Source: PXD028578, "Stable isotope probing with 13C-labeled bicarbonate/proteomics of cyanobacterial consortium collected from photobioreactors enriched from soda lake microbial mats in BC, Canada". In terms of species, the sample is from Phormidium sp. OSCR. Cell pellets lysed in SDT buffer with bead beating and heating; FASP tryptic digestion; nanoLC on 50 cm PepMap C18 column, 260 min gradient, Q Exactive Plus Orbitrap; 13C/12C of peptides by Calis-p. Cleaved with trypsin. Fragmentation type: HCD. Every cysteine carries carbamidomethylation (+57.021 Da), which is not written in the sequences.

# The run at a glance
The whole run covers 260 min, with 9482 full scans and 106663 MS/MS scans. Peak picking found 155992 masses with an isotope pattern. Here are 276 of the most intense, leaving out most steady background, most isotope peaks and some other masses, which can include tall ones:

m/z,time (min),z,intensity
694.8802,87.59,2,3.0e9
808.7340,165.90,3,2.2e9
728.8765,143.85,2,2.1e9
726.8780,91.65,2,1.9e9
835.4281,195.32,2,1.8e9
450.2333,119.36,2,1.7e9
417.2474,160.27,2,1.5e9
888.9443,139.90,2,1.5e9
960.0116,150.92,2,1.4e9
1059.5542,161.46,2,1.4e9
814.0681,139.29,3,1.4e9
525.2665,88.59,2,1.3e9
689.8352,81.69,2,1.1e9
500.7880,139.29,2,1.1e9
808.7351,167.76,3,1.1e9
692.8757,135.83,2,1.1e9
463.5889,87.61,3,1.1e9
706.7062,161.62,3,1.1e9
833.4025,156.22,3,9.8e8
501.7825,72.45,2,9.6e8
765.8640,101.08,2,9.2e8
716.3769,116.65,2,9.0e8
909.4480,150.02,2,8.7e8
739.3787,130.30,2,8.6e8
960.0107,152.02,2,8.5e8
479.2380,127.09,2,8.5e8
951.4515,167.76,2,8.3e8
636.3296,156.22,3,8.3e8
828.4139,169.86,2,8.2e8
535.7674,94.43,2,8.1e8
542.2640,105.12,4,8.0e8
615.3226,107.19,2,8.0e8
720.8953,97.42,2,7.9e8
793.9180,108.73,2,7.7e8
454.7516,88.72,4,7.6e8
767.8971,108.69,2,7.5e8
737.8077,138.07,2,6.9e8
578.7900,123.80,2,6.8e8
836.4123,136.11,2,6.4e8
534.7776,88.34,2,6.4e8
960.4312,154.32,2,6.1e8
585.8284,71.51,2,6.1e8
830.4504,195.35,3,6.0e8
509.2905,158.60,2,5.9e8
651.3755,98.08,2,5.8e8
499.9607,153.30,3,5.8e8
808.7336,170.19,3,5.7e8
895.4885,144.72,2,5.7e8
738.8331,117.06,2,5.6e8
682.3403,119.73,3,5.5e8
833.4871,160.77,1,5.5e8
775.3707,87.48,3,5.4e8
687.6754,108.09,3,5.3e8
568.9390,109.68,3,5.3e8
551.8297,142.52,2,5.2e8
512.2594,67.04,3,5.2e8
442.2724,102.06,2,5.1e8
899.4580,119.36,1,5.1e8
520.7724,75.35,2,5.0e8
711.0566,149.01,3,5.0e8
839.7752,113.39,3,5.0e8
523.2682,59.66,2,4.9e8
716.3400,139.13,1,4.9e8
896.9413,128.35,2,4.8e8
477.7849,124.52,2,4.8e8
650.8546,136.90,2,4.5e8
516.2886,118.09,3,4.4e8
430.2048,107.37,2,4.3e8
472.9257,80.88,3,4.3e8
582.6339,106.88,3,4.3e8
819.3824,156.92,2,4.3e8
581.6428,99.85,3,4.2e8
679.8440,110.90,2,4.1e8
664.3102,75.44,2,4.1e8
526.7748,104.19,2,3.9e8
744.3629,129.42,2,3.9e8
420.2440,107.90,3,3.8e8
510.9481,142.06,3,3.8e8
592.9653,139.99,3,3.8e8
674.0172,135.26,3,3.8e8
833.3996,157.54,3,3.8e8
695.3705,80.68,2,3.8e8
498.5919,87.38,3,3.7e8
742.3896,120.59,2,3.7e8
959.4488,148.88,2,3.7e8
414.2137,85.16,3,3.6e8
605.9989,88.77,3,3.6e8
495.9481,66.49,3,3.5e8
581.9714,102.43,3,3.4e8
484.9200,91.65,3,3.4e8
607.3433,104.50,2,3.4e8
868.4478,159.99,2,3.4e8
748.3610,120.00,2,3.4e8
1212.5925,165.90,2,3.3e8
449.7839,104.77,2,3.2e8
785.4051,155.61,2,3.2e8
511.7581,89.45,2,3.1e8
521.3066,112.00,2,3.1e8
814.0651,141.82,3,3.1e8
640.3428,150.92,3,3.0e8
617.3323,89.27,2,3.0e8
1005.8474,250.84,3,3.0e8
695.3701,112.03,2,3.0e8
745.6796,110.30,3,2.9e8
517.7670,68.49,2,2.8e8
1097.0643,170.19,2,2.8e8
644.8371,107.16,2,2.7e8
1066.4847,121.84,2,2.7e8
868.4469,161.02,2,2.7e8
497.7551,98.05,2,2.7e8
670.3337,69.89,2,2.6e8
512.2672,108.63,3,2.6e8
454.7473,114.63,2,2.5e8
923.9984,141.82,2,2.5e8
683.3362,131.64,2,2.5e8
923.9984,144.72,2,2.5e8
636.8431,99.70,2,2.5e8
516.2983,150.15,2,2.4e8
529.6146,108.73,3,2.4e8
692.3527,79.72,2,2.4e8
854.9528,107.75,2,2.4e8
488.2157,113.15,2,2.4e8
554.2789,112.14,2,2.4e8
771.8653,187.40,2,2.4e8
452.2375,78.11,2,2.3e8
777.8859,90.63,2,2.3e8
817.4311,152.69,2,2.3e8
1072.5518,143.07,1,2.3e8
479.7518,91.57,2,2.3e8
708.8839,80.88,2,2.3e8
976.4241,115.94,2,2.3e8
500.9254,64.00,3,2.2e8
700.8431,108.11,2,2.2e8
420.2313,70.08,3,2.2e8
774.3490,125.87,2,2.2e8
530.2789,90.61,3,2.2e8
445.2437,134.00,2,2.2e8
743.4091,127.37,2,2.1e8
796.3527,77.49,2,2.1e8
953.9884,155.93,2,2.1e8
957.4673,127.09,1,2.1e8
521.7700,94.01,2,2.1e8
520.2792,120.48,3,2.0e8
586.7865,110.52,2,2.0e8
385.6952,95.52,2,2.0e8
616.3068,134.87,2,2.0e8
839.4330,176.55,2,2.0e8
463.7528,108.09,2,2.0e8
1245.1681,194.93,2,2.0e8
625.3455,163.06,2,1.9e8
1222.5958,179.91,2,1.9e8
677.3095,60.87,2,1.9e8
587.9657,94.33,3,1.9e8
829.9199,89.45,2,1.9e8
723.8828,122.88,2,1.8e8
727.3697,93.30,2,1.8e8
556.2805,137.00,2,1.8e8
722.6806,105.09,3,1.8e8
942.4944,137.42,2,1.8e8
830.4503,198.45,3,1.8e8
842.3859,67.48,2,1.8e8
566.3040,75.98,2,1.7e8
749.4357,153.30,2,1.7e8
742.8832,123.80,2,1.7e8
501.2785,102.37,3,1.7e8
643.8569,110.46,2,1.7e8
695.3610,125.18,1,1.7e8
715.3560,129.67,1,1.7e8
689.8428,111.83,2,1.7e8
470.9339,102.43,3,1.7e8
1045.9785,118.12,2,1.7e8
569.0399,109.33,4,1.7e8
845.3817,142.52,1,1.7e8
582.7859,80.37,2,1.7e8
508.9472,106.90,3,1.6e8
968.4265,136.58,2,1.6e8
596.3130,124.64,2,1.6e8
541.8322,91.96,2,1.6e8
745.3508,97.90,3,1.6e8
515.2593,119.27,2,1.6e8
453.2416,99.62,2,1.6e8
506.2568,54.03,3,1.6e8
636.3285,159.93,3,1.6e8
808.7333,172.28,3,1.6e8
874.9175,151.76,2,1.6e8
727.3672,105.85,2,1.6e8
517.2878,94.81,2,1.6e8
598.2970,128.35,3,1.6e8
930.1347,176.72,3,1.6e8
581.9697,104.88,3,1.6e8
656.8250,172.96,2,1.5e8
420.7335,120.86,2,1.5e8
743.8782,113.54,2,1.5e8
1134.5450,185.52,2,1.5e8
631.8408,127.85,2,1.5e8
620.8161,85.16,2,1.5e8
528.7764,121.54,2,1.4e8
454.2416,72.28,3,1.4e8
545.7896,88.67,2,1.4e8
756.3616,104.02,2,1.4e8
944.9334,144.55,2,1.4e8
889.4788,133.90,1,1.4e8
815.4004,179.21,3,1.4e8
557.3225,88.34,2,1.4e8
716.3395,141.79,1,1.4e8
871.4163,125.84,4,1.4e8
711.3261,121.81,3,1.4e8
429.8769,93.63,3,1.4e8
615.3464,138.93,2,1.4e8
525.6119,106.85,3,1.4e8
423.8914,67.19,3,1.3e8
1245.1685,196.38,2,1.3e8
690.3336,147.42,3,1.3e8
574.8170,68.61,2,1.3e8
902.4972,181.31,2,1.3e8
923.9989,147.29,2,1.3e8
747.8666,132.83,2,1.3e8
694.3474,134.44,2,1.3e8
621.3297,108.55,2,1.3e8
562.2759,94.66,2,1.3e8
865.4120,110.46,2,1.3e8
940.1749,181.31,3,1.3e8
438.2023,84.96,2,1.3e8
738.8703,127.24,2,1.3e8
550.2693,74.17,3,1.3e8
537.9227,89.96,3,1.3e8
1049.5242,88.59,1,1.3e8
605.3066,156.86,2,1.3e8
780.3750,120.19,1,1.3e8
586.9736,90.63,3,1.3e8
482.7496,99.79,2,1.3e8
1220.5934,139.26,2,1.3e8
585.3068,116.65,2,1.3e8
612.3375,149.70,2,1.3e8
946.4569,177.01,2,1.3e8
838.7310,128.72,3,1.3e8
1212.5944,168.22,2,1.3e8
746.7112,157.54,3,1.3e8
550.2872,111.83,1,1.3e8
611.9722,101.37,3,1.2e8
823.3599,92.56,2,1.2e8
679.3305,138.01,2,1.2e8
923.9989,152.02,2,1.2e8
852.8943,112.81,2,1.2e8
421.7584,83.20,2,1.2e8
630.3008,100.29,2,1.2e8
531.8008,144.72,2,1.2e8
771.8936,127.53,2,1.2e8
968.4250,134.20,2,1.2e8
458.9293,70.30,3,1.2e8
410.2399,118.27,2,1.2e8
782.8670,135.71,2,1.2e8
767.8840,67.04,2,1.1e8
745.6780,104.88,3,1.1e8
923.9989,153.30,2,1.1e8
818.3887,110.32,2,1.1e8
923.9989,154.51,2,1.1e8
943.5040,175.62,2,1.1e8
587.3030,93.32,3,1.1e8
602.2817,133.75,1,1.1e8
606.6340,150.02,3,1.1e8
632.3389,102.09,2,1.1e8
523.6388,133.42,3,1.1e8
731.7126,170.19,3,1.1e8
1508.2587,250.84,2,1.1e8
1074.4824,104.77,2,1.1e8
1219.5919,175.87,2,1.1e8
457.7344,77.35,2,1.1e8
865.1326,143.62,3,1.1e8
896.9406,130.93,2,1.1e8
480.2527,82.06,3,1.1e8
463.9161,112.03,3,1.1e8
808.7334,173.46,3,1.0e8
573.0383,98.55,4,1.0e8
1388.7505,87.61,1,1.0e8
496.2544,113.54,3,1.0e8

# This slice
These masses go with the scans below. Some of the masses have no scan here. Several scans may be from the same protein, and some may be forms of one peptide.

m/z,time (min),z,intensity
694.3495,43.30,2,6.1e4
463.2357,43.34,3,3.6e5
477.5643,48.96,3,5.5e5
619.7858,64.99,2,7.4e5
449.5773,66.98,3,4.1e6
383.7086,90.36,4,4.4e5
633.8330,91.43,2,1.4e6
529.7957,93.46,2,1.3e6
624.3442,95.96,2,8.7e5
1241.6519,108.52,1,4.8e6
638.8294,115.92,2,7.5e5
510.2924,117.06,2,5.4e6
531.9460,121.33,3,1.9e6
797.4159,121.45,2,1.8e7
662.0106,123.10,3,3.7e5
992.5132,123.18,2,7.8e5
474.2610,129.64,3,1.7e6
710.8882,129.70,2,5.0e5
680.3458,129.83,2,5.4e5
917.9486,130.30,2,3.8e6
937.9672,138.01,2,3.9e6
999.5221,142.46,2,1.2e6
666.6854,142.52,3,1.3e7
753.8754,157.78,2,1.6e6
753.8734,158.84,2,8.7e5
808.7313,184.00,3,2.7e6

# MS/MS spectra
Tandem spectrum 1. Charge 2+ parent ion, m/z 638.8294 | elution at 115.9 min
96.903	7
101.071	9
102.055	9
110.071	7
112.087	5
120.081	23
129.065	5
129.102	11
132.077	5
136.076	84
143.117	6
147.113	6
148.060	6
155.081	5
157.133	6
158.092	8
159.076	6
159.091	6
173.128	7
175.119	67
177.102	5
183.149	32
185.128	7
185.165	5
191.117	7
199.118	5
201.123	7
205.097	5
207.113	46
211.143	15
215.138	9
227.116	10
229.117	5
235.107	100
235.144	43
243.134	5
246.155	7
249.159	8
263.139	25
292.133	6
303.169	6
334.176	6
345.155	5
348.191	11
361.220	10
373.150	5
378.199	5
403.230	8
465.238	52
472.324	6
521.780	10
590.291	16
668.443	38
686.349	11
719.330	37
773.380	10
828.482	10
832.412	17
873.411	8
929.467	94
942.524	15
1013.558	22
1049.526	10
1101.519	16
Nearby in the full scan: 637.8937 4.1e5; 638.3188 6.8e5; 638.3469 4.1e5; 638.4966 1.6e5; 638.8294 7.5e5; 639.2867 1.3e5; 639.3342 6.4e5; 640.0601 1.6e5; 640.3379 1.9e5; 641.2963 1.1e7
Top hit: YALPIDNESVR
Confidence in the match: 0.99
Other possibilities: none close
Ion assignments: 102.055 = immonium E, 112.087 = immonium R-NH3, 136.076 = immonium Y, 157.133 = int. AL-CO, 158.092 = y(1)-NH3, 175.119 = y(1), 183.149 = int. LP-CO, 185.128 = int. AL, 201.123 = int. ID-CO, 207.113 = a(2), 211.143 = int. LP, 229.117 = int. ID, 235.107 = b(2), 348.191 = b(3), 361.220 = y(3), 465.238 = y(8)^2+, 521.780 = y(9)^2+, 719.330 = y(6), 832.412 = y(7), 929.467 = y(8)

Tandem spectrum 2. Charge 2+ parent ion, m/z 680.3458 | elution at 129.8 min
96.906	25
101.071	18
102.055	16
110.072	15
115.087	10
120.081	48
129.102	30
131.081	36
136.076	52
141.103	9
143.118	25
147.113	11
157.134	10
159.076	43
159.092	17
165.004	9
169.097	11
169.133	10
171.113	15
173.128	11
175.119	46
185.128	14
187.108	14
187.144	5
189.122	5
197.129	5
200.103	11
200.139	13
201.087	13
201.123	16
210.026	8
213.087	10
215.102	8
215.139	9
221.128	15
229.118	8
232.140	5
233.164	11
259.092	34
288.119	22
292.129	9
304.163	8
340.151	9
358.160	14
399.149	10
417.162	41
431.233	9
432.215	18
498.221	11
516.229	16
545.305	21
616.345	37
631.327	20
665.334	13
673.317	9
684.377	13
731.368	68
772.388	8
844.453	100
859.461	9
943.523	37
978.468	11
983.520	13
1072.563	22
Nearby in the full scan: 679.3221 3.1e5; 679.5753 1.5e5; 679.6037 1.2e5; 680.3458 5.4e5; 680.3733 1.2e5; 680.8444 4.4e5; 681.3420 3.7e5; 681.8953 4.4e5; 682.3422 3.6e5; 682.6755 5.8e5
Top hit: SAEEVIDALQER
Confidence in the match: 0.90
Other possibilities: none close
Ion assignments: 101.071 = immonium Q, 102.055 = immonium E, 131.081 = a(2), 157.134 = int. AL-CO, 159.076 = b(2), 175.119 = y(1), 185.128 = int. AL, 201.087 = int. AE, 201.123 = int. EV-CO, 229.118 = int. EV, 259.092 = int. EE, 288.119 = b(3), 304.163 = y(2), 340.151 = int. EEV-H2O, 358.160 = int. EEV, 399.149 = b(4)-H2O, 417.162 = b(4), 498.221 = b(5)-H2O, 516.229 = b(5), 545.305 = y(4), 616.345 = y(5), 731.368 = y(6), 844.453 = y(7), 943.523 = y(8), 1072.563 = y(9)

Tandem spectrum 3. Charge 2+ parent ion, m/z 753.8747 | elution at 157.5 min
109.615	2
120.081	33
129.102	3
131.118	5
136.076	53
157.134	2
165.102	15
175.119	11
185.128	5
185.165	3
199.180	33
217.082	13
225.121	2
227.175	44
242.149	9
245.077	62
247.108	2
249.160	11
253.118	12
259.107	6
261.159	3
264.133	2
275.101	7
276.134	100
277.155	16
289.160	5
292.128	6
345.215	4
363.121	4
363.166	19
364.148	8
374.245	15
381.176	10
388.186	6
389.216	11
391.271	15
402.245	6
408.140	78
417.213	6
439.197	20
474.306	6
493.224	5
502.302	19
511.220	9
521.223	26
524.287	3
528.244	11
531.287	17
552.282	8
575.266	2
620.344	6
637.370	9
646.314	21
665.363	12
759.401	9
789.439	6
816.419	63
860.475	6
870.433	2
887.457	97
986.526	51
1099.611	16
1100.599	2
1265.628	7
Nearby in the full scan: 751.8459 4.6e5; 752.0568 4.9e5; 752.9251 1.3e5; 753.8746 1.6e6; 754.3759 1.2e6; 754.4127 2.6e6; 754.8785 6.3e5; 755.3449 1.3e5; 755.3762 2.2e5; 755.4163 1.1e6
Top hit: DEYLVAGIDEINR
Confidence in the match: 0.99
Other possibilities: none close
Ion assignments: 136.076 = immonium Y, 175.119 = y(1), 217.082 = a(2), 242.149 = int. AGI, 245.077 = b(2), 249.160 = int. YL-CO, 277.155 = int. YL, 289.160 = y(2), 402.245 = y(3), 408.140 = b(3), 521.223 = b(4), 531.287 = y(4), 646.314 = y(5), 759.401 = y(6), 816.419 = y(7), 870.433 = y(8)-NH3, 887.457 = y(8), 986.526 = y(9), 1099.611 = y(10)

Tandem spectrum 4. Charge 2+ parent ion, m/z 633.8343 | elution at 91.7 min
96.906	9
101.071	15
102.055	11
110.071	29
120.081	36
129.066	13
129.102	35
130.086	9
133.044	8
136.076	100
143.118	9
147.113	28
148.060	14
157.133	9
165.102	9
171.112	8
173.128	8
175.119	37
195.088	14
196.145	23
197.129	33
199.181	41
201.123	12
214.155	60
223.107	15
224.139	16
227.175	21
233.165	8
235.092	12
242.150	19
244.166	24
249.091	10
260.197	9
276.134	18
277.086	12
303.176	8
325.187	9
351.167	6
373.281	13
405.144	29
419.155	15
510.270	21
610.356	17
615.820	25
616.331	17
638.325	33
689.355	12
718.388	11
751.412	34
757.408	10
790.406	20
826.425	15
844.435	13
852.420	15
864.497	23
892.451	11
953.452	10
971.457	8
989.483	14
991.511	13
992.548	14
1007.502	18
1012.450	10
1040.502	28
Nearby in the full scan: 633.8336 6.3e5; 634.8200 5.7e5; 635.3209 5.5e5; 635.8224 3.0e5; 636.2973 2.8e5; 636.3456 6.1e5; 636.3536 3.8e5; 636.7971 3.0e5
Top hit: LLSYTGTVEQR
Confidence in the match: 0.90
Other possibilities: none close
Ion assignments: 101.071 = immonium Q, 102.055 = immonium E, 136.076 = immonium Y, 175.119 = y(1), 199.181 = a(2), 227.175 = b(2), 303.176 = y(2), 689.355 = y(6), 718.388 = b(7)-H2O, 790.406 = y(7), 953.452 = y(8), 1040.502 = y(9)

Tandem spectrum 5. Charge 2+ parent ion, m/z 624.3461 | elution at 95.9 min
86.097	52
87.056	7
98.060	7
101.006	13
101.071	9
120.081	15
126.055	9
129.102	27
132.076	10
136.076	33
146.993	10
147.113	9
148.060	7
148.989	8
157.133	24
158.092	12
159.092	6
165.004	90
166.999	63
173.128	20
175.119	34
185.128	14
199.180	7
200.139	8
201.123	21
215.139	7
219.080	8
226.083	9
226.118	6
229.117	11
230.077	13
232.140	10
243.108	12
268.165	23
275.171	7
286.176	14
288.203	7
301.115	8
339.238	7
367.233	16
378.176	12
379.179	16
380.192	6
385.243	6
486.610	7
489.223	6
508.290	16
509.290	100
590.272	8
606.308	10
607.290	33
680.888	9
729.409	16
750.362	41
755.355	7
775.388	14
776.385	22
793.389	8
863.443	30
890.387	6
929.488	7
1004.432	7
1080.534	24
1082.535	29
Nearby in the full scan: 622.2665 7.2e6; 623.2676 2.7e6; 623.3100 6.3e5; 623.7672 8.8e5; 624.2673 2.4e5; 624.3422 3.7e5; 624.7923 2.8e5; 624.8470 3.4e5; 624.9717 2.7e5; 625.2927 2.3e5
Top hit: ALTVLGTTSEAGK
Confidence in the match: 0.99
Other possibilities: none close
Ion assignments: 86.097 = immonium L/I, 129.102 = y(1)-H2O, 147.113 = y(1), 157.133 = a(2), 185.128 = b(2), 268.165 = b(3)-H2O, 275.171 = y(3), 286.176 = b(3), 367.233 = b(4)-H2O, 385.243 = b(4), 750.362 = y(8), 863.443 = y(9)

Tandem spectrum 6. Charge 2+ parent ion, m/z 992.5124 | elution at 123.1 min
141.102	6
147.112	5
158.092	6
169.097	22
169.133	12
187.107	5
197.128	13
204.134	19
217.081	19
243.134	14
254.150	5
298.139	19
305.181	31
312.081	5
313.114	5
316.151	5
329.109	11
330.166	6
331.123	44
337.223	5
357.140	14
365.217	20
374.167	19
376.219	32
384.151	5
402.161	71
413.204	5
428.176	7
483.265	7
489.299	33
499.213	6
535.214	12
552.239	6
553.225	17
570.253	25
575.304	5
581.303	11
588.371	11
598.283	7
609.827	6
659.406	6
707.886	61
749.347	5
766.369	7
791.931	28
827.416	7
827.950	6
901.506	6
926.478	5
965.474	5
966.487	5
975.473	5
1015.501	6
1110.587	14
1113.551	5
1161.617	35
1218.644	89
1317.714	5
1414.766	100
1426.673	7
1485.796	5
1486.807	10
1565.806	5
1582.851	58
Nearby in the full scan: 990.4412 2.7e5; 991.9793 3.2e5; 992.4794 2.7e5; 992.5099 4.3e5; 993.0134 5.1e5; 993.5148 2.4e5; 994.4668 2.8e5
Top hit: TDNAPAPVGPYNQAVLATGK
Confidence in the match: 0.99
Other possibilities: none close
Ion assignments: 141.102 = int. AP-CO, 147.112 = y(1), 169.097 = int. AP, 169.133 = int. PV-CO, 187.107 = y(2)-NH3, 197.128 = int. PV, 204.134 = y(2), 217.081 = b(2), 254.150 = int. PVG, 305.181 = y(3), 313.114 = b(3)-H2O, 331.123 = b(3), 365.217 = int. PAPV, 374.167 = a(4), 376.219 = y(4), 384.151 = b(4)-H2O, 402.161 = b(4), 489.299 = y(5), 499.213 = b(5), 552.239 = b(6)-H2O, 553.225 = b(6)-NH3, 570.253 = b(6), 588.371 = y(6), 609.827 = y(12)^2+, 659.406 = y(7), 707.886 = y(14)^2+, 749.347 = b(8)-NH3, 766.369 = b(8), 791.931 = y(16)^2+, 901.506 = y(9), 1161.617 = y(11), 1218.644 = y(12), 1317.714 = y(13), 1414.766 = y(14), 1485.796 = y(15), 1582.851 = y(16)

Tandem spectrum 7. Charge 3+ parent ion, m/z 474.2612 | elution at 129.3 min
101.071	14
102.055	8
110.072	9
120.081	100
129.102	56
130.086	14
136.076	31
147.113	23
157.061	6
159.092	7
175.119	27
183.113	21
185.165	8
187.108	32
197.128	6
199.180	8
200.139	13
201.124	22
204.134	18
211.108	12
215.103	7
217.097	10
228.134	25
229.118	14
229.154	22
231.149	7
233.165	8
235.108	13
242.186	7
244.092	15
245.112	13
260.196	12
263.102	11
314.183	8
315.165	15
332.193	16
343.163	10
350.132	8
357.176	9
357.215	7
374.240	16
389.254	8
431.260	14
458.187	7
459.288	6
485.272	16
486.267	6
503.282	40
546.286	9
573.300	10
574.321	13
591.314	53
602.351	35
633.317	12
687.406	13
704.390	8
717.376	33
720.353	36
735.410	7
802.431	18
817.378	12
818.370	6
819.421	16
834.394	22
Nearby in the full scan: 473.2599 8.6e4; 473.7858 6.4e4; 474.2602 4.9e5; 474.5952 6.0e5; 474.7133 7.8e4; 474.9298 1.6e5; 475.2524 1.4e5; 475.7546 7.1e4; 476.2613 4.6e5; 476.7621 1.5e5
Top hit: KLFSDLDVENLK
Confidence in the match: 0.99
Other possibilities: none close
Ion assignments: 102.055 = immonium E, 120.081 = immonium F, 129.102 = y(1)-H2O, 130.086 = y(1)-NH3, 147.113 = y(1), 242.186 = b(2), 260.196 = y(2), 343.163 = int. VEN, 350.132 = int. FSD, 357.176 = int. ENL, 357.215 = y(3)-NH3, 374.240 = y(3), 389.254 = b(3), 458.187 = int. DVEN, 485.272 = y(4)-H2O, 503.282 = y(4), 573.300 = b(5)-H2O, 591.314 = b(5), 602.351 = y(5), 704.390 = b(6), 717.376 = y(6), 819.421 = b(7)

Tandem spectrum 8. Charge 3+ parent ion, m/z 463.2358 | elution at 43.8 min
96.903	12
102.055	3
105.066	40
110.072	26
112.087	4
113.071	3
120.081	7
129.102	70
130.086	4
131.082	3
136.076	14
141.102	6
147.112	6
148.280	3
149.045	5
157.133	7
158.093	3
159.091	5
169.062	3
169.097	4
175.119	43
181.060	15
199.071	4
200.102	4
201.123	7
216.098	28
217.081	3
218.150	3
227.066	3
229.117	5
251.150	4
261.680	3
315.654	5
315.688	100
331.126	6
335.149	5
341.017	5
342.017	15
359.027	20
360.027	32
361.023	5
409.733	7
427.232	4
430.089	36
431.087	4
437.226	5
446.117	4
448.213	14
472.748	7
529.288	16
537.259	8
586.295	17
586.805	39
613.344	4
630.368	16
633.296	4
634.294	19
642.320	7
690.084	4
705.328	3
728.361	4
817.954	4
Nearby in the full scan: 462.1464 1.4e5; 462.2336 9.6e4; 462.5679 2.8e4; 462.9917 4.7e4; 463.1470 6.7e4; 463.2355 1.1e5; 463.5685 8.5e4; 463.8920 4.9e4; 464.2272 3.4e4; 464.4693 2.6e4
Top hit: SQDLAQDPTTRR
Confidence in the match: 0.99
Other possibilities: none close
Ion assignments: 112.087 = immonium R-NH3, 158.093 = y(1)-NH3, 175.119 = y(1), 199.071 = b(2)-NH3, 216.098 = b(2), 315.688 = y(5)^2+, 331.126 = b(3), 437.226 = y(7)^2+, 472.748 = y(8)^2+, 529.288 = y(9)^2+, 586.805 = y(10)^2+, 613.344 = y(5)-NH3, 630.368 = y(5), 642.320 = y(11)-NH3^2+, 728.361 = y(6)-NH3

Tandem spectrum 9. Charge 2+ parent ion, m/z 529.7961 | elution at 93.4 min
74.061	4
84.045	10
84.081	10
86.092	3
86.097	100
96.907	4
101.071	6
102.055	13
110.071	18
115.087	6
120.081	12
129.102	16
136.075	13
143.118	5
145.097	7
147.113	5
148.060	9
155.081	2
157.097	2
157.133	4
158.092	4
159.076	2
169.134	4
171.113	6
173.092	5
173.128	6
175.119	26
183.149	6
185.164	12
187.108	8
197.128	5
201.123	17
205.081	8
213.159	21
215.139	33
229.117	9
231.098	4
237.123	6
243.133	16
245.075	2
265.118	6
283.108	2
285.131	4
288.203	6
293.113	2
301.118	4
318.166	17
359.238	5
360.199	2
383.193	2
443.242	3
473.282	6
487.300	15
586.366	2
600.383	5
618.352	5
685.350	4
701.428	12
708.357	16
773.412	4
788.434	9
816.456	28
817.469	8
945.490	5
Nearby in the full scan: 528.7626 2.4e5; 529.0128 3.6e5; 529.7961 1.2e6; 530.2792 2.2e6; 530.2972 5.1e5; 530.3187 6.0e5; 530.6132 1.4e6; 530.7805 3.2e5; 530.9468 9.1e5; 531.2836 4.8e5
Top hit: LEDTIQAIR
Confidence in the match: 0.99
Other possibilities: none close
Ion assignments: 74.061 = immonium T, 84.045 = immonium E-H2O, 86.097 = immonium L/I, 101.071 = immonium Q, 102.055 = immonium E, 158.092 = y(1)-NH3, 175.119 = y(1), 215.139 = a(2), 243.133 = b(2), 245.075 = int. ED, 288.203 = y(2), 359.238 = y(3), 487.300 = y(4), 600.383 = y(5), 701.428 = y(6), 816.456 = y(7), 945.490 = y(8)

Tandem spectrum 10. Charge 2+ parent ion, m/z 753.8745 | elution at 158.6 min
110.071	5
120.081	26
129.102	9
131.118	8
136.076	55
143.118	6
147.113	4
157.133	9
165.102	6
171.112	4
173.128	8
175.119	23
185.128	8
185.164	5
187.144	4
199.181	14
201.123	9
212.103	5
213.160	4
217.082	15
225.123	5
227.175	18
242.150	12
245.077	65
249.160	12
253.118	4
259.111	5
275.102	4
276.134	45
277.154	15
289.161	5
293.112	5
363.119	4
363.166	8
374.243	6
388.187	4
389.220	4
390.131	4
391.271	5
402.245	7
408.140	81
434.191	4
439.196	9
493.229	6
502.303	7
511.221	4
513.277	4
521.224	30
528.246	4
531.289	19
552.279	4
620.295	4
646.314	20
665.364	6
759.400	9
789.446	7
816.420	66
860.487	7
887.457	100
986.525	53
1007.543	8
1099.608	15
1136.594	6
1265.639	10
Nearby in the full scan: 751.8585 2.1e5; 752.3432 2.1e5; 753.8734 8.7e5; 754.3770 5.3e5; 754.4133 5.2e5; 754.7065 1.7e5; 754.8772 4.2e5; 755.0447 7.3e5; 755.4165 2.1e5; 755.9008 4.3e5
The same precursor as scan 3. The peaks in common include scan 3's y(3), y(4), y(5), y(6), y(7), y(8), y(9) and y(10).
Top hit: DEYLVAGIDEINR
Confidence in the match: 0.99
Other possibilities: none close
Ion assignments: 136.076 = immonium Y, 143.118 = int. VA-CO, 171.112 = int. VA, 175.119 = y(1), 185.164 = int. LV-CO, 213.160 = int. LV, 217.082 = a(2), 242.150 = int. AGI, 245.077 = b(2), 249.160 = int. YL-CO, 275.102 = int. EY-H2O, 277.154 = int. YL, 289.161 = y(2), 293.112 = int. EY, 390.131 = b(3)-H2O, 402.245 = y(3), 408.140 = b(3), 493.229 = a(4), 513.277 = y(4)-H2O, 521.224 = b(4), 531.289 = y(4), 620.295 = b(5), 646.314 = y(5), 759.400 = y(6), 816.420 = y(7), 887.457 = y(8), 986.525 = y(9), 1099.608 = y(10)

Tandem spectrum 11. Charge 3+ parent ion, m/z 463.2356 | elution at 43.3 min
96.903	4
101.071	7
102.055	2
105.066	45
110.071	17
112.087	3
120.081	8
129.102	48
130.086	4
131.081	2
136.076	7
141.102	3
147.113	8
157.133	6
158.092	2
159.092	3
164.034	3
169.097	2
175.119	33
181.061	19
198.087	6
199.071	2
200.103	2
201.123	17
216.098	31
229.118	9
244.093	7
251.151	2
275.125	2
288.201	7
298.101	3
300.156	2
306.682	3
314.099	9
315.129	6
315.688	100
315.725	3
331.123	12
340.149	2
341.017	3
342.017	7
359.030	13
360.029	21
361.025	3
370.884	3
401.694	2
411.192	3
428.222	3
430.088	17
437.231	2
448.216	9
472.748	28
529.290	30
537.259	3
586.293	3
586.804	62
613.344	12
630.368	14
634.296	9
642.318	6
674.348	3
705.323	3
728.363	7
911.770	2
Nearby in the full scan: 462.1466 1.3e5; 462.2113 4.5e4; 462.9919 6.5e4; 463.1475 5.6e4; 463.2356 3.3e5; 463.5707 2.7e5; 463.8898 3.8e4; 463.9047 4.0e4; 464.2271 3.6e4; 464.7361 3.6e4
Same precursor as scan 8. Recurring here: that scan's b(3), y(1), y(5), y(5)^2+, y(7)^2+, y(8)^2+, y(9)^2+ and y(10)^2+.
Top hit: SQDLAQDPTTRR
Confidence in the match: 0.99
Other possibilities: none close
Ion assignments: 101.071 = immonium Q, 112.087 = immonium R-NH3, 158.092 = y(1)-NH3, 175.119 = y(1), 198.087 = b(2)-H2O, 199.071 = b(2)-NH3, 200.103 = int. AQ, 201.123 = int. DL-CO, 216.098 = b(2), 229.118 = int. DL, 244.093 = int. QD, 300.156 = int. DLA, 306.682 = y(5)-H2O^2+, 314.099 = b(3)-NH3, 315.129 = int. AQD, 315.688 = y(5)^2+, 331.123 = b(3), 428.222 = y(7)-H2O^2+, 437.231 = y(7)^2+, 472.748 = y(8)^2+, 529.290 = y(9)^2+, 586.804 = y(10)^2+, 613.344 = y(5)-NH3, 630.368 = y(5), 642.318 = y(11)-NH3^2+, 728.363 = y(6)-NH3

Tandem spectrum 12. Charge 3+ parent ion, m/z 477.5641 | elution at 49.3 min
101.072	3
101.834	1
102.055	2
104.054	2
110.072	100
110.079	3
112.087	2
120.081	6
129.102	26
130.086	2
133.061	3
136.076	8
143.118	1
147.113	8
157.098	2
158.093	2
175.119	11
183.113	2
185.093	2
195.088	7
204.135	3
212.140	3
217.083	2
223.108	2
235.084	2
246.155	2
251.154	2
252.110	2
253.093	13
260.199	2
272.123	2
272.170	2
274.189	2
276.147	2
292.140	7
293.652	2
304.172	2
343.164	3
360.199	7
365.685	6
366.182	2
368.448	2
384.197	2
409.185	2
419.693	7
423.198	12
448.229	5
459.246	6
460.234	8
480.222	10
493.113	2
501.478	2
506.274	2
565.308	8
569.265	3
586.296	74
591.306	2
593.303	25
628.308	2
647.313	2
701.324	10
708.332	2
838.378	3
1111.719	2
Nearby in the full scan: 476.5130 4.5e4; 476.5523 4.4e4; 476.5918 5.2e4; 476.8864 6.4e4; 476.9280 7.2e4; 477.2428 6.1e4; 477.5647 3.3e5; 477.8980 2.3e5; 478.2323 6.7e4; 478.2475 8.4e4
Top hit: HGVDALHDPENAR
Confidence in the match: 0.99
Other possibilities: none close
Ion assignments: 102.055 = immonium E, 110.072 = immonium H, 112.087 = immonium R-NH3, 129.102 = int. GV-CO, 157.098 = int. GV, 158.093 = y(1)-NH3, 175.119 = y(1), 195.088 = b(2), 246.155 = y(2), 253.093 = int. HD, 272.123 = int. GVD, 276.147 = b(3)-H2O, 293.652 = y(5)^2+, 360.199 = y(3), 365.685 = b(7)^2+, 409.185 = b(4), 419.693 = y(7)^2+, 423.198 = b(8)^2+, 480.222 = b(5), 565.308 = a(6), 569.265 = y(10)^2+, 586.296 = y(5), 593.303 = b(6), 647.313 = y(12)^2+, 701.324 = y(6), 838.378 = y(7)

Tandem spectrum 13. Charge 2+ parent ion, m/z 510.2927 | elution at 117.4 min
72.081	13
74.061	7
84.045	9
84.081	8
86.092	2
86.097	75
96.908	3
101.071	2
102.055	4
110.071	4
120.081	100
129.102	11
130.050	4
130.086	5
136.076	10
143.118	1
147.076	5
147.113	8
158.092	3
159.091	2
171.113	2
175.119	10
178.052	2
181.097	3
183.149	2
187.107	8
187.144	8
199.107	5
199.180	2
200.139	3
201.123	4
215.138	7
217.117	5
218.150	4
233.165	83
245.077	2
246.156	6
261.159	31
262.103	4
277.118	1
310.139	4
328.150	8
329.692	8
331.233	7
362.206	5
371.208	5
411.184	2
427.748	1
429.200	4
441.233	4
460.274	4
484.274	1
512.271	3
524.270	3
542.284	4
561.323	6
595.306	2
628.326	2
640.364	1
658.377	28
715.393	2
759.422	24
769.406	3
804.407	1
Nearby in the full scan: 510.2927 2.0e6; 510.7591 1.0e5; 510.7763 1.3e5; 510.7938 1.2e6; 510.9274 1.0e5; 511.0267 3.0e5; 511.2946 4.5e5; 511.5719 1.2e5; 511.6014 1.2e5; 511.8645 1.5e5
Top hit: FLTPTELAK
Confidence in the match: 0.99
Other possibilities: none close
Ion assignments: 74.061 = immonium T, 84.045 = immonium E-H2O, 84.081 = immonium K-NH3, 86.097 = immonium L/I, 102.055 = immonium E, 120.081 = immonium F, 129.102 = y(1)-H2O, 130.086 = y(1)-NH3, 147.113 = y(1), 171.113 = int. TP-CO, 181.097 = int. TP-H2O, 187.144 = int. LT-CO, 199.107 = int. TP, 200.139 = y(2)-H2O, 201.123 = y(2)-NH3, 215.138 = int. LT, 218.150 = y(2), 233.165 = a(2), 261.159 = b(2), 310.139 = int. PTE-H2O, 328.150 = int. PTE, 329.692 = y(6)^2+, 331.233 = y(3), 362.206 = b(3), 371.208 = y(7)-H2O^2+, 427.748 = y(8)-H2O^2+, 429.200 = int. TPTE, 441.233 = int. PTEL, 460.274 = y(4), 512.271 = int. PTELA, 561.323 = y(5), 640.364 = y(6)-H2O, 658.377 = y(6), 759.422 = y(7)

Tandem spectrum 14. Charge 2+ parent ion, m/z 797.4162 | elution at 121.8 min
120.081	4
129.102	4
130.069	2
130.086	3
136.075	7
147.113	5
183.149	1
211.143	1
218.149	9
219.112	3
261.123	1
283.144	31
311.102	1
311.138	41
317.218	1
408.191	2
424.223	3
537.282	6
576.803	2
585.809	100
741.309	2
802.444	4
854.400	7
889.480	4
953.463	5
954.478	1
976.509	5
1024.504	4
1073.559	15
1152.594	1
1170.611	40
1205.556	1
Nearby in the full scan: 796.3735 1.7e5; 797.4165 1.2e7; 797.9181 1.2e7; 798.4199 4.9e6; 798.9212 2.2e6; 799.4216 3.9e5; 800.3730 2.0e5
Top hit: YFIPPSSGGSGGGIVAK
Confidence in the match: 0.99
Other possibilities: none close
Ion assignments: 120.081 = immonium F, 129.102 = y(1)-H2O, 130.086 = y(1)-NH3, 136.075 = immonium Y, 147.113 = y(1), 183.149 = int. IP-CO, 211.143 = int. IP, 218.149 = y(2), 283.144 = a(2), 311.138 = b(2), 317.218 = y(3), 424.223 = b(3), 537.282 = y(13)^2+, 576.803 = y(14)-H2O^2+, 585.809 = y(14)^2+, 802.444 = y(10), 889.480 = y(11), 976.509 = y(12), 1073.559 = y(13), 1152.594 = y(14)-H2O, 1170.611 = y(14)

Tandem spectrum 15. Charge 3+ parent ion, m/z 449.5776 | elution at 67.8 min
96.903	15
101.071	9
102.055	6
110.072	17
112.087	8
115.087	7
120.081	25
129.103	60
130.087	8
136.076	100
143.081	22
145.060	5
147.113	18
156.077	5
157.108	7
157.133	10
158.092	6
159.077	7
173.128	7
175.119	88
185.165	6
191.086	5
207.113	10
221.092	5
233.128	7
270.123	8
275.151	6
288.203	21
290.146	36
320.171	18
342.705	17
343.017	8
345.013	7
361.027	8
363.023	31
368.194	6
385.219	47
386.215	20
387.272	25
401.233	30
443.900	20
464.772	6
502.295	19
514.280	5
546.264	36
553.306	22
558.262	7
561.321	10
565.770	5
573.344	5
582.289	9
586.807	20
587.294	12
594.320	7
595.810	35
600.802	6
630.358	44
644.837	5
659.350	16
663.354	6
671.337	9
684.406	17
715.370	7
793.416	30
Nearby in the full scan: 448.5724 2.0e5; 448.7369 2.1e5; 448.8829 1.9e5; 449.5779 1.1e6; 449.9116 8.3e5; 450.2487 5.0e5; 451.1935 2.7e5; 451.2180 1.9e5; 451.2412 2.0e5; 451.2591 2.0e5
Top hit: RYPELLREDR
Confidence in the match: 0.99
Other possibilities: none close
Ion assignments: 102.055 = immonium E, 112.087 = immonium R-NH3, 136.076 = immonium Y, 157.108 = y(1)-H2O, 158.092 = y(1)-NH3, 175.119 = y(1), 290.146 = y(2), 320.171 = b(2), 401.233 = y(6)^2+, 443.900 = prec-NH3^3+, 464.772 = b(7)^2+, 514.280 = y(8)^2+, 546.264 = b(4), 558.262 = y(4)-NH3, 586.807 = b(9)^2+, 587.294 = y(9)-NH3^2+, 595.810 = y(9)^2+, 659.350 = b(5)

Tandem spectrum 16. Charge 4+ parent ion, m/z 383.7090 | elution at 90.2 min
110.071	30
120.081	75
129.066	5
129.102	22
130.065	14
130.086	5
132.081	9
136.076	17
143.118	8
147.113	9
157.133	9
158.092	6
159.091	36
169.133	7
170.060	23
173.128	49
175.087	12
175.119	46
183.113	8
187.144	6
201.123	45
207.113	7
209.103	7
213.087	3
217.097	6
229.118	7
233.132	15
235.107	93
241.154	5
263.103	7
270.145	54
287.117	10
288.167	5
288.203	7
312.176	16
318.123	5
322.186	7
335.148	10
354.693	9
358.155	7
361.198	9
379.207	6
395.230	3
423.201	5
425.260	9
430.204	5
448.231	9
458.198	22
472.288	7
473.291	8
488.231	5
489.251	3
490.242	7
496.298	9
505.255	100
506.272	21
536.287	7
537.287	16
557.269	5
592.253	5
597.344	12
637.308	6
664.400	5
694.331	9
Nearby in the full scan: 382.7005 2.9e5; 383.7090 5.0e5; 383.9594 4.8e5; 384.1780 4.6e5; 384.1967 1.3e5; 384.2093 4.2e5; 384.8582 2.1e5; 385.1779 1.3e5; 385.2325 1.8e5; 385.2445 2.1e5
Top hit: AIHGQLWETAIHR
Confidence in the match: 0.99
Other possibilities: none close
Ion assignments: 110.071 = immonium H, 157.133 = a(2), 158.092 = y(1)-NH3, 159.091 = immonium W, 175.119 = y(1), 312.176 = y(2), 322.186 = b(3), 354.693 = y(6)-H2O^2+, 361.198 = b(4)-H2O, 379.207 = b(4), 425.260 = y(3), 489.251 = b(5)-H2O, 490.242 = b(5)-NH3, 496.298 = y(4), 557.269 = int. QLWE, 597.344 = y(5)

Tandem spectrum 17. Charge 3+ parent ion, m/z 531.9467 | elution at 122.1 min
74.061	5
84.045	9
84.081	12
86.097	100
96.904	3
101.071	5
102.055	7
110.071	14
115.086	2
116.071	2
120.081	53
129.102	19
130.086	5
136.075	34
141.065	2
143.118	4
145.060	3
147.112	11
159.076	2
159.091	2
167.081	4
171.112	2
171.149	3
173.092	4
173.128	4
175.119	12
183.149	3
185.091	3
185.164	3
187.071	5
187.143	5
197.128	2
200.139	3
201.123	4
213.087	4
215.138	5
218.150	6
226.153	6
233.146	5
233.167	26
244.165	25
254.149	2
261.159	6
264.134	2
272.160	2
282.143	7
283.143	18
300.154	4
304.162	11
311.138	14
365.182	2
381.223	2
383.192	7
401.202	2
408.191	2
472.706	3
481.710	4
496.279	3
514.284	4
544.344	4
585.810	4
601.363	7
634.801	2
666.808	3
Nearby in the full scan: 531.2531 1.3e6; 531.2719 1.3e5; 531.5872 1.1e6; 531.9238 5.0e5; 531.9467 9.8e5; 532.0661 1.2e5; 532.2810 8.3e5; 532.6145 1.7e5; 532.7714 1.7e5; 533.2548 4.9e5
The same neutral mass as scan 14, in a different charge state and at about the same time. The peaks in common include scan 14's b(2), y(1), y(2) and y(14)^2+.
Top hit: YFIPPSSGGSGGGIVAK
Confidence in the match: 0.90
Other possibilities: none close
Ion assignments: 74.061 = y(1)^2+, 84.081 = immonium K-NH3, 86.097 = immonium L/I, 120.081 = immonium F, 129.102 = y(1)-H2O, 130.086 = y(1)-NH3, 136.075 = immonium Y, 143.118 = int. GI-CO, 145.060 = int. SG, 147.112 = y(1), 167.081 = int. PS-H2O, 171.112 = int. GI, 185.091 = int. PS, 200.139 = y(2)-H2O, 201.123 = y(2)-NH3, 218.150 = y(2), 244.165 = y(5)^2+, 261.159 = int. FI, 264.134 = int. PPS-H2O, 282.143 = int. PPS, 283.143 = a(2), 311.138 = b(2), 544.344 = y(6), 585.810 = y(14)^2+, 601.363 = y(7)

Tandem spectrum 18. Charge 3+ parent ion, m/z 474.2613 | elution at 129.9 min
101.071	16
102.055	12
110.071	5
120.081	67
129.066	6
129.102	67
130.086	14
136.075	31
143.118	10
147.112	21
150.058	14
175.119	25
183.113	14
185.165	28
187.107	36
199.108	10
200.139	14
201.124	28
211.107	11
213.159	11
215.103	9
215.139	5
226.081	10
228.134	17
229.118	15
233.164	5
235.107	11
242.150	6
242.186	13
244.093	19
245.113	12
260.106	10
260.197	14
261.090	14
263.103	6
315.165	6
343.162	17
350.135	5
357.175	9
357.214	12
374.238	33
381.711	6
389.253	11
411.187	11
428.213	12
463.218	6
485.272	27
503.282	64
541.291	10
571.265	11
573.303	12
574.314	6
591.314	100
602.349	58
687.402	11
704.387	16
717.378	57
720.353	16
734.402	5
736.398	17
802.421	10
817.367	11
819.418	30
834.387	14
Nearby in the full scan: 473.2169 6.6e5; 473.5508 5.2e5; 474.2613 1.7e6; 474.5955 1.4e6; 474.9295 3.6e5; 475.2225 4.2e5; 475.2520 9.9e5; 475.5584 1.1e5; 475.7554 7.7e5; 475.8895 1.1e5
Same precursor as scan 7. Recurring here: that scan's b(5), b(7), y(1), y(2), y(3), y(4), y(5) and y(6).
Top hit: KLFSDLDVENLK
Confidence in the match: 0.99
Other possibilities: none close
Ion assignments: 102.055 = immonium E, 120.081 = immonium F, 129.102 = y(1)-H2O, 130.086 = y(1)-NH3, 147.112 = y(1), 187.107 = int. DV-CO, 200.139 = int. NL-CO, 201.124 = int. DL-CO, 215.103 = int. DV, 226.081 = int. EN-H2O, 228.134 = int. NL, 229.118 = int. DL, 235.107 = int. FS, 242.186 = b(2), 244.093 = int. EN, 260.197 = y(2), 343.162 = int. VEN, 350.135 = int. FSD, 357.175 = int. ENL, 357.214 = y(3)-NH3, 374.238 = y(3), 389.253 = b(3), 463.218 = int. LFSD, 485.272 = y(4)-H2O, 503.282 = y(4), 573.303 = b(5)-H2O, 591.314 = b(5), 602.349 = y(5), 717.378 = y(6), 819.418 = b(7)

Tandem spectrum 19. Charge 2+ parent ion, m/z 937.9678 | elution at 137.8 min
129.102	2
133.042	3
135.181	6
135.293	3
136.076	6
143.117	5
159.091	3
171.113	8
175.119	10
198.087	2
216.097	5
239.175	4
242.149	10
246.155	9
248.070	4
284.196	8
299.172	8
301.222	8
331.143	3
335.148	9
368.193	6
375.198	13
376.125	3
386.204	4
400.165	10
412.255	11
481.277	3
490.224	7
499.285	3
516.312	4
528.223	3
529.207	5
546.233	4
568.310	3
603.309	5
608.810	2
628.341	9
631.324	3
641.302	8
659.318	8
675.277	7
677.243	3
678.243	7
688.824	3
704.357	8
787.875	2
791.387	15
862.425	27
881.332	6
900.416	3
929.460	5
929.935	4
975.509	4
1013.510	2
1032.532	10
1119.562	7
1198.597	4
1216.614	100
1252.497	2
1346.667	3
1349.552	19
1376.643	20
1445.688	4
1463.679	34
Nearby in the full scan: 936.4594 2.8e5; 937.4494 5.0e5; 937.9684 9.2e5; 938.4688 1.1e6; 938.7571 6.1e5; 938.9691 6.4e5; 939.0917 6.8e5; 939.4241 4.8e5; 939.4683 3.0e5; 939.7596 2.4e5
Top hit: IGLQSCPSGIASTLDEAR
Confidence in the match: 0.99
Other possibilities: none close
Ion assignments: 133.042 = immonium C(cam), 143.117 = a(2), 171.113 = b(2), 175.119 = y(1), 198.087 = int. QS-H2O, 216.097 = int. QS, 242.149 = int. LQ, 246.155 = y(2), 248.070 = int. SC, 284.196 = b(3), 299.172 = int. GLQ, 375.198 = y(3), 376.125 = int. QSC, 386.204 = int. GLQS, 412.255 = b(4), 481.277 = b(5)-H2O, 490.224 = y(4), 499.285 = b(5), 603.309 = y(5), 608.810 = y(12)^2+, 631.324 = a(6), 641.302 = b(6)-H2O, 659.318 = b(6), 688.824 = y(13)^2+, 704.357 = y(6), 791.387 = y(7), 862.425 = y(8), 900.416 = b(9), 929.460 = prec-NH3^2+, 975.509 = y(9), 1013.510 = b(10), 1032.532 = y(10), 1119.562 = y(11), 1198.597 = y(12)-H2O, 1216.614 = y(12), 1376.643 = y(13), 1463.679 = y(14)

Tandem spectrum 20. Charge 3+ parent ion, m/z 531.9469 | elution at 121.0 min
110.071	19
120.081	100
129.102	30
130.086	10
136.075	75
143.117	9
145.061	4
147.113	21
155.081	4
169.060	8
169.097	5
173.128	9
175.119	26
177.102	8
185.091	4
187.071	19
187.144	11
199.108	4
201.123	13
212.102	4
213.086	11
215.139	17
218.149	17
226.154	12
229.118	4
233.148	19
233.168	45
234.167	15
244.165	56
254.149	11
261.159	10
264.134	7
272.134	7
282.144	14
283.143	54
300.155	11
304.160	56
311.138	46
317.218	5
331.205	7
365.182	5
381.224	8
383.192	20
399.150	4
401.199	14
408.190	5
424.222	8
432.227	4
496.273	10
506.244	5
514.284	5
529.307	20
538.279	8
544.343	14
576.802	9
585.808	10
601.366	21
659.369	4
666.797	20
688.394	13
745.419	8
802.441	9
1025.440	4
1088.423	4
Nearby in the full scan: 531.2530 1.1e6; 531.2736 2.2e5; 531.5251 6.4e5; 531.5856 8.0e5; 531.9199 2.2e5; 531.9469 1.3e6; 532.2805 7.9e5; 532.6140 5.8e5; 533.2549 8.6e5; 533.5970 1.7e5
The same precursor as scan 17. Shared peaks include that scan's b(2), y(1), y(2), y(5)^2+, y(6), y(7) and y(14)^2+.
Top hit: YFIPPSSGGSGGGIVAK
Confidence in the match: 0.99
Other possibilities: none close
Ion assignments: 120.081 = immonium F, 129.102 = y(1)-H2O, 130.086 = y(1)-NH3, 136.075 = immonium Y, 145.061 = int. SG, 147.113 = y(1), 185.091 = int. PS, 201.123 = y(2)-NH3, 218.149 = y(2), 244.165 = y(5)^2+, 261.159 = int. FI, 264.134 = int. PPS-H2O, 282.144 = int. PPS, 283.143 = a(2), 311.138 = b(2), 317.218 = y(3), 424.222 = b(3), 544.343 = y(6), 576.802 = y(14)-H2O^2+, 585.808 = y(14)^2+, 601.366 = y(7), 688.394 = y(8), 745.419 = y(9), 802.441 = y(10)

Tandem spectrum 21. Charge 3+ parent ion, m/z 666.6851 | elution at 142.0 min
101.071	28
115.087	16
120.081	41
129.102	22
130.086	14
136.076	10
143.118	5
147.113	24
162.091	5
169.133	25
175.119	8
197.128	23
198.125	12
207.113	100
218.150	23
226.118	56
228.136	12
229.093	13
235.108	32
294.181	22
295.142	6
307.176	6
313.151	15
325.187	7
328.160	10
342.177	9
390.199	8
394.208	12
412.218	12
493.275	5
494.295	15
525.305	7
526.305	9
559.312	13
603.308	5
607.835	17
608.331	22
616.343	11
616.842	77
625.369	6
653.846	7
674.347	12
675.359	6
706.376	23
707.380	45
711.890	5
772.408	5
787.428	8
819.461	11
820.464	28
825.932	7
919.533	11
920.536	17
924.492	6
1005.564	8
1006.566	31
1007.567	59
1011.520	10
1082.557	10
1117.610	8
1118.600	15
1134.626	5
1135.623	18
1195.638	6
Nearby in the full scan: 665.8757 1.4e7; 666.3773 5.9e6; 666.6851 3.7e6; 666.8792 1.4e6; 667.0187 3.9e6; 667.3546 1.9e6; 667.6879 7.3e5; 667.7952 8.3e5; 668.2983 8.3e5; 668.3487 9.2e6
Top hit: SFINNVQLASHLANVGDAK
Confidence in the match: 0.99
Other possibilities: none close
Ion assignments: 101.071 = immonium Q, 120.081 = immonium F, 129.102 = y(1)-H2O, 130.086 = y(1)-NH3, 147.113 = y(1), 207.113 = a(2), 218.150 = y(2), 235.108 = b(2), 328.160 = int. NNV, 342.177 = int. INN, 390.199 = y(4), 603.308 = y(6), 653.846 = b(12)-H2O^2+, 674.347 = y(7), 711.890 = y(14)^2+, 787.428 = y(8), 825.932 = y(16)^2+, 924.492 = y(9), 1011.520 = y(10), 1082.557 = y(11), 1195.638 = y(12)

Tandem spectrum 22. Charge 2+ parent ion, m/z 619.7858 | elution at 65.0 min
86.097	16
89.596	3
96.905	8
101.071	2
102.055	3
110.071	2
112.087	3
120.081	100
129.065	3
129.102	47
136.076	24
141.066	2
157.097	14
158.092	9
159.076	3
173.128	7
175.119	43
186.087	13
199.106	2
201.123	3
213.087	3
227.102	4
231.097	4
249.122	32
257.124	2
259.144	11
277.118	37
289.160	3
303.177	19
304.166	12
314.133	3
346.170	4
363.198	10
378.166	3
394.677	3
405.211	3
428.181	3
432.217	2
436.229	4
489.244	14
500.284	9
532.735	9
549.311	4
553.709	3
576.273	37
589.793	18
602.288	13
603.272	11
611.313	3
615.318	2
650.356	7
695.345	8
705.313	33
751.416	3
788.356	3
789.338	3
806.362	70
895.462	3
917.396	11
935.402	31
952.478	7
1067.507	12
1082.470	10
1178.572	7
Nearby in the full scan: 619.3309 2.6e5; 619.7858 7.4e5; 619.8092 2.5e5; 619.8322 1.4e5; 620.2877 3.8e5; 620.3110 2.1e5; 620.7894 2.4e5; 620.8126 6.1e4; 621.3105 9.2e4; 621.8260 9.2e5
Top hit: GVFETESGEQR
Confidence in the match: 0.99
Other possibilities: none close
Ion assignments: 101.071 = immonium Q, 102.055 = immonium E, 112.087 = immonium R-NH3, 120.081 = immonium F, 129.102 = a(2), 157.097 = b(2), 158.092 = y(1)-NH3, 175.119 = y(1), 213.087 = int. ET-H2O, 231.097 = int. ET, 249.122 = int. FE-CO, 277.118 = int. FE, 303.177 = y(2), 304.166 = b(3), 378.166 = int. FET, 394.677 = y(7)-H2O^2+, 432.217 = y(3), 489.244 = y(4), 532.735 = y(9)-H2O^2+, 576.273 = y(5), 705.313 = y(6), 788.356 = y(7)-H2O, 789.338 = b(8)-H2O, 806.362 = y(7), 917.396 = y(8)-H2O, 935.402 = y(8), 1082.470 = y(9)

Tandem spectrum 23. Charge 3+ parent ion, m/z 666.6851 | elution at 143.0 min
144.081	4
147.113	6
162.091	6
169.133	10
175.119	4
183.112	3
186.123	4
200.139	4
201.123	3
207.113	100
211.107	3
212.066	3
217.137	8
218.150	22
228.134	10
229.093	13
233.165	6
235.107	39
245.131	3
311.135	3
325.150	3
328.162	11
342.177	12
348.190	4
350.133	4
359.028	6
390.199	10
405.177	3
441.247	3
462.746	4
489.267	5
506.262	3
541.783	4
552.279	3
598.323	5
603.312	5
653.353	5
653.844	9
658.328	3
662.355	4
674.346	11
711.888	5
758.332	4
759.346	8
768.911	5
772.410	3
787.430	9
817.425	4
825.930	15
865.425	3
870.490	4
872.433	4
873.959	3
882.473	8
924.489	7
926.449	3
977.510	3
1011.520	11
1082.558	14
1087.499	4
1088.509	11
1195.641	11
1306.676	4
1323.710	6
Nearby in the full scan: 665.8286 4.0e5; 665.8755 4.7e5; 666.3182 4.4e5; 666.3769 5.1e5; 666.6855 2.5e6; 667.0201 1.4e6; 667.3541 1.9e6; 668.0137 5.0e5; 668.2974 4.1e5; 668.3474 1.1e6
The same precursor as scan 21. The peaks in common include that scan's y(7), y(8), y(9), y(10), y(11), y(12), y(14)^2+ and y(16)^2+.
Top hit: SFINNVQLASHLANVGDAK
Confidence in the match: 0.99
Other possibilities: none close
Ion assignments: 147.113 = y(1), 200.139 = y(2)-H2O, 201.123 = y(2)-NH3, 207.113 = a(2), 218.150 = y(2), 228.134 = int. IN, 229.093 = int. NN, 235.107 = b(2), 328.162 = int. NNV, 342.177 = int. INN, 348.190 = b(3), 390.199 = y(4), 441.247 = int. INNV, 462.746 = y(9)^2+, 489.267 = y(5), 506.262 = y(10)^2+, 541.783 = y(11)^2+, 598.323 = y(12)^2+, 603.312 = y(6), 653.353 = y(13)-H2O^2+, 653.844 = b(12)-H2O^2+, 662.355 = y(13)^2+, 674.346 = y(7), 711.888 = y(14)^2+, 768.911 = y(15)^2+, 787.430 = y(8), 817.425 = y(16)-NH3^2+, 825.930 = y(16)^2+, 873.959 = y(17)-NH3^2+, 882.473 = y(17)^2+, 924.489 = y(9), 1011.520 = y(10), 1082.558 = y(11), 1195.641 = y(12), 1323.710 = y(13)

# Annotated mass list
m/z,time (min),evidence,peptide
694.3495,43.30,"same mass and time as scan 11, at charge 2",SQDLAQDPTTRR
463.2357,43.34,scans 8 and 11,SQDLAQDPTTRR
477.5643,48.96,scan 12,HGVDALHDPENAR
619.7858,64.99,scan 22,GVFETESGEQR
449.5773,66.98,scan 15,RYPELLREDR
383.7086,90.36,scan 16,AIHGQLWETAIHR
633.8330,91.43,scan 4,LLSYTGTVEQR
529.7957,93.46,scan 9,LEDTIQAIR
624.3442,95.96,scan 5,ALTVLGTTSEAGK
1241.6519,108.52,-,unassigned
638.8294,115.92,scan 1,YALPIDNESVR
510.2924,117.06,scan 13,FLTPTELAK
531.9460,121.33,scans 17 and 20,YFIPPSSGGSGGGIVAK
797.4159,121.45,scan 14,YFIPPSSGGSGGGIVAK
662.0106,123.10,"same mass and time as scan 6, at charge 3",TDNAPAPVGPYNQAVLATGK
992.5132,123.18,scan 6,TDNAPAPVGPYNQAVLATGK
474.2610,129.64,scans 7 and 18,KLFSDLDVENLK
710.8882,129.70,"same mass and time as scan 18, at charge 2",KLFSDLDVENLK
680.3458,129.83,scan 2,SAEEVIDALQER
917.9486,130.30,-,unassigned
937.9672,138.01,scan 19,IGLQSCPSGIASTLDEAR
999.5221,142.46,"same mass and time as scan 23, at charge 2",SFINNVQLASHLANVGDAK
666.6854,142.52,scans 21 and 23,SFINNVQLASHLANVGDAK
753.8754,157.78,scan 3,DEYLVAGIDEINR
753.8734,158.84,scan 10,DEYLVAGIDEINR
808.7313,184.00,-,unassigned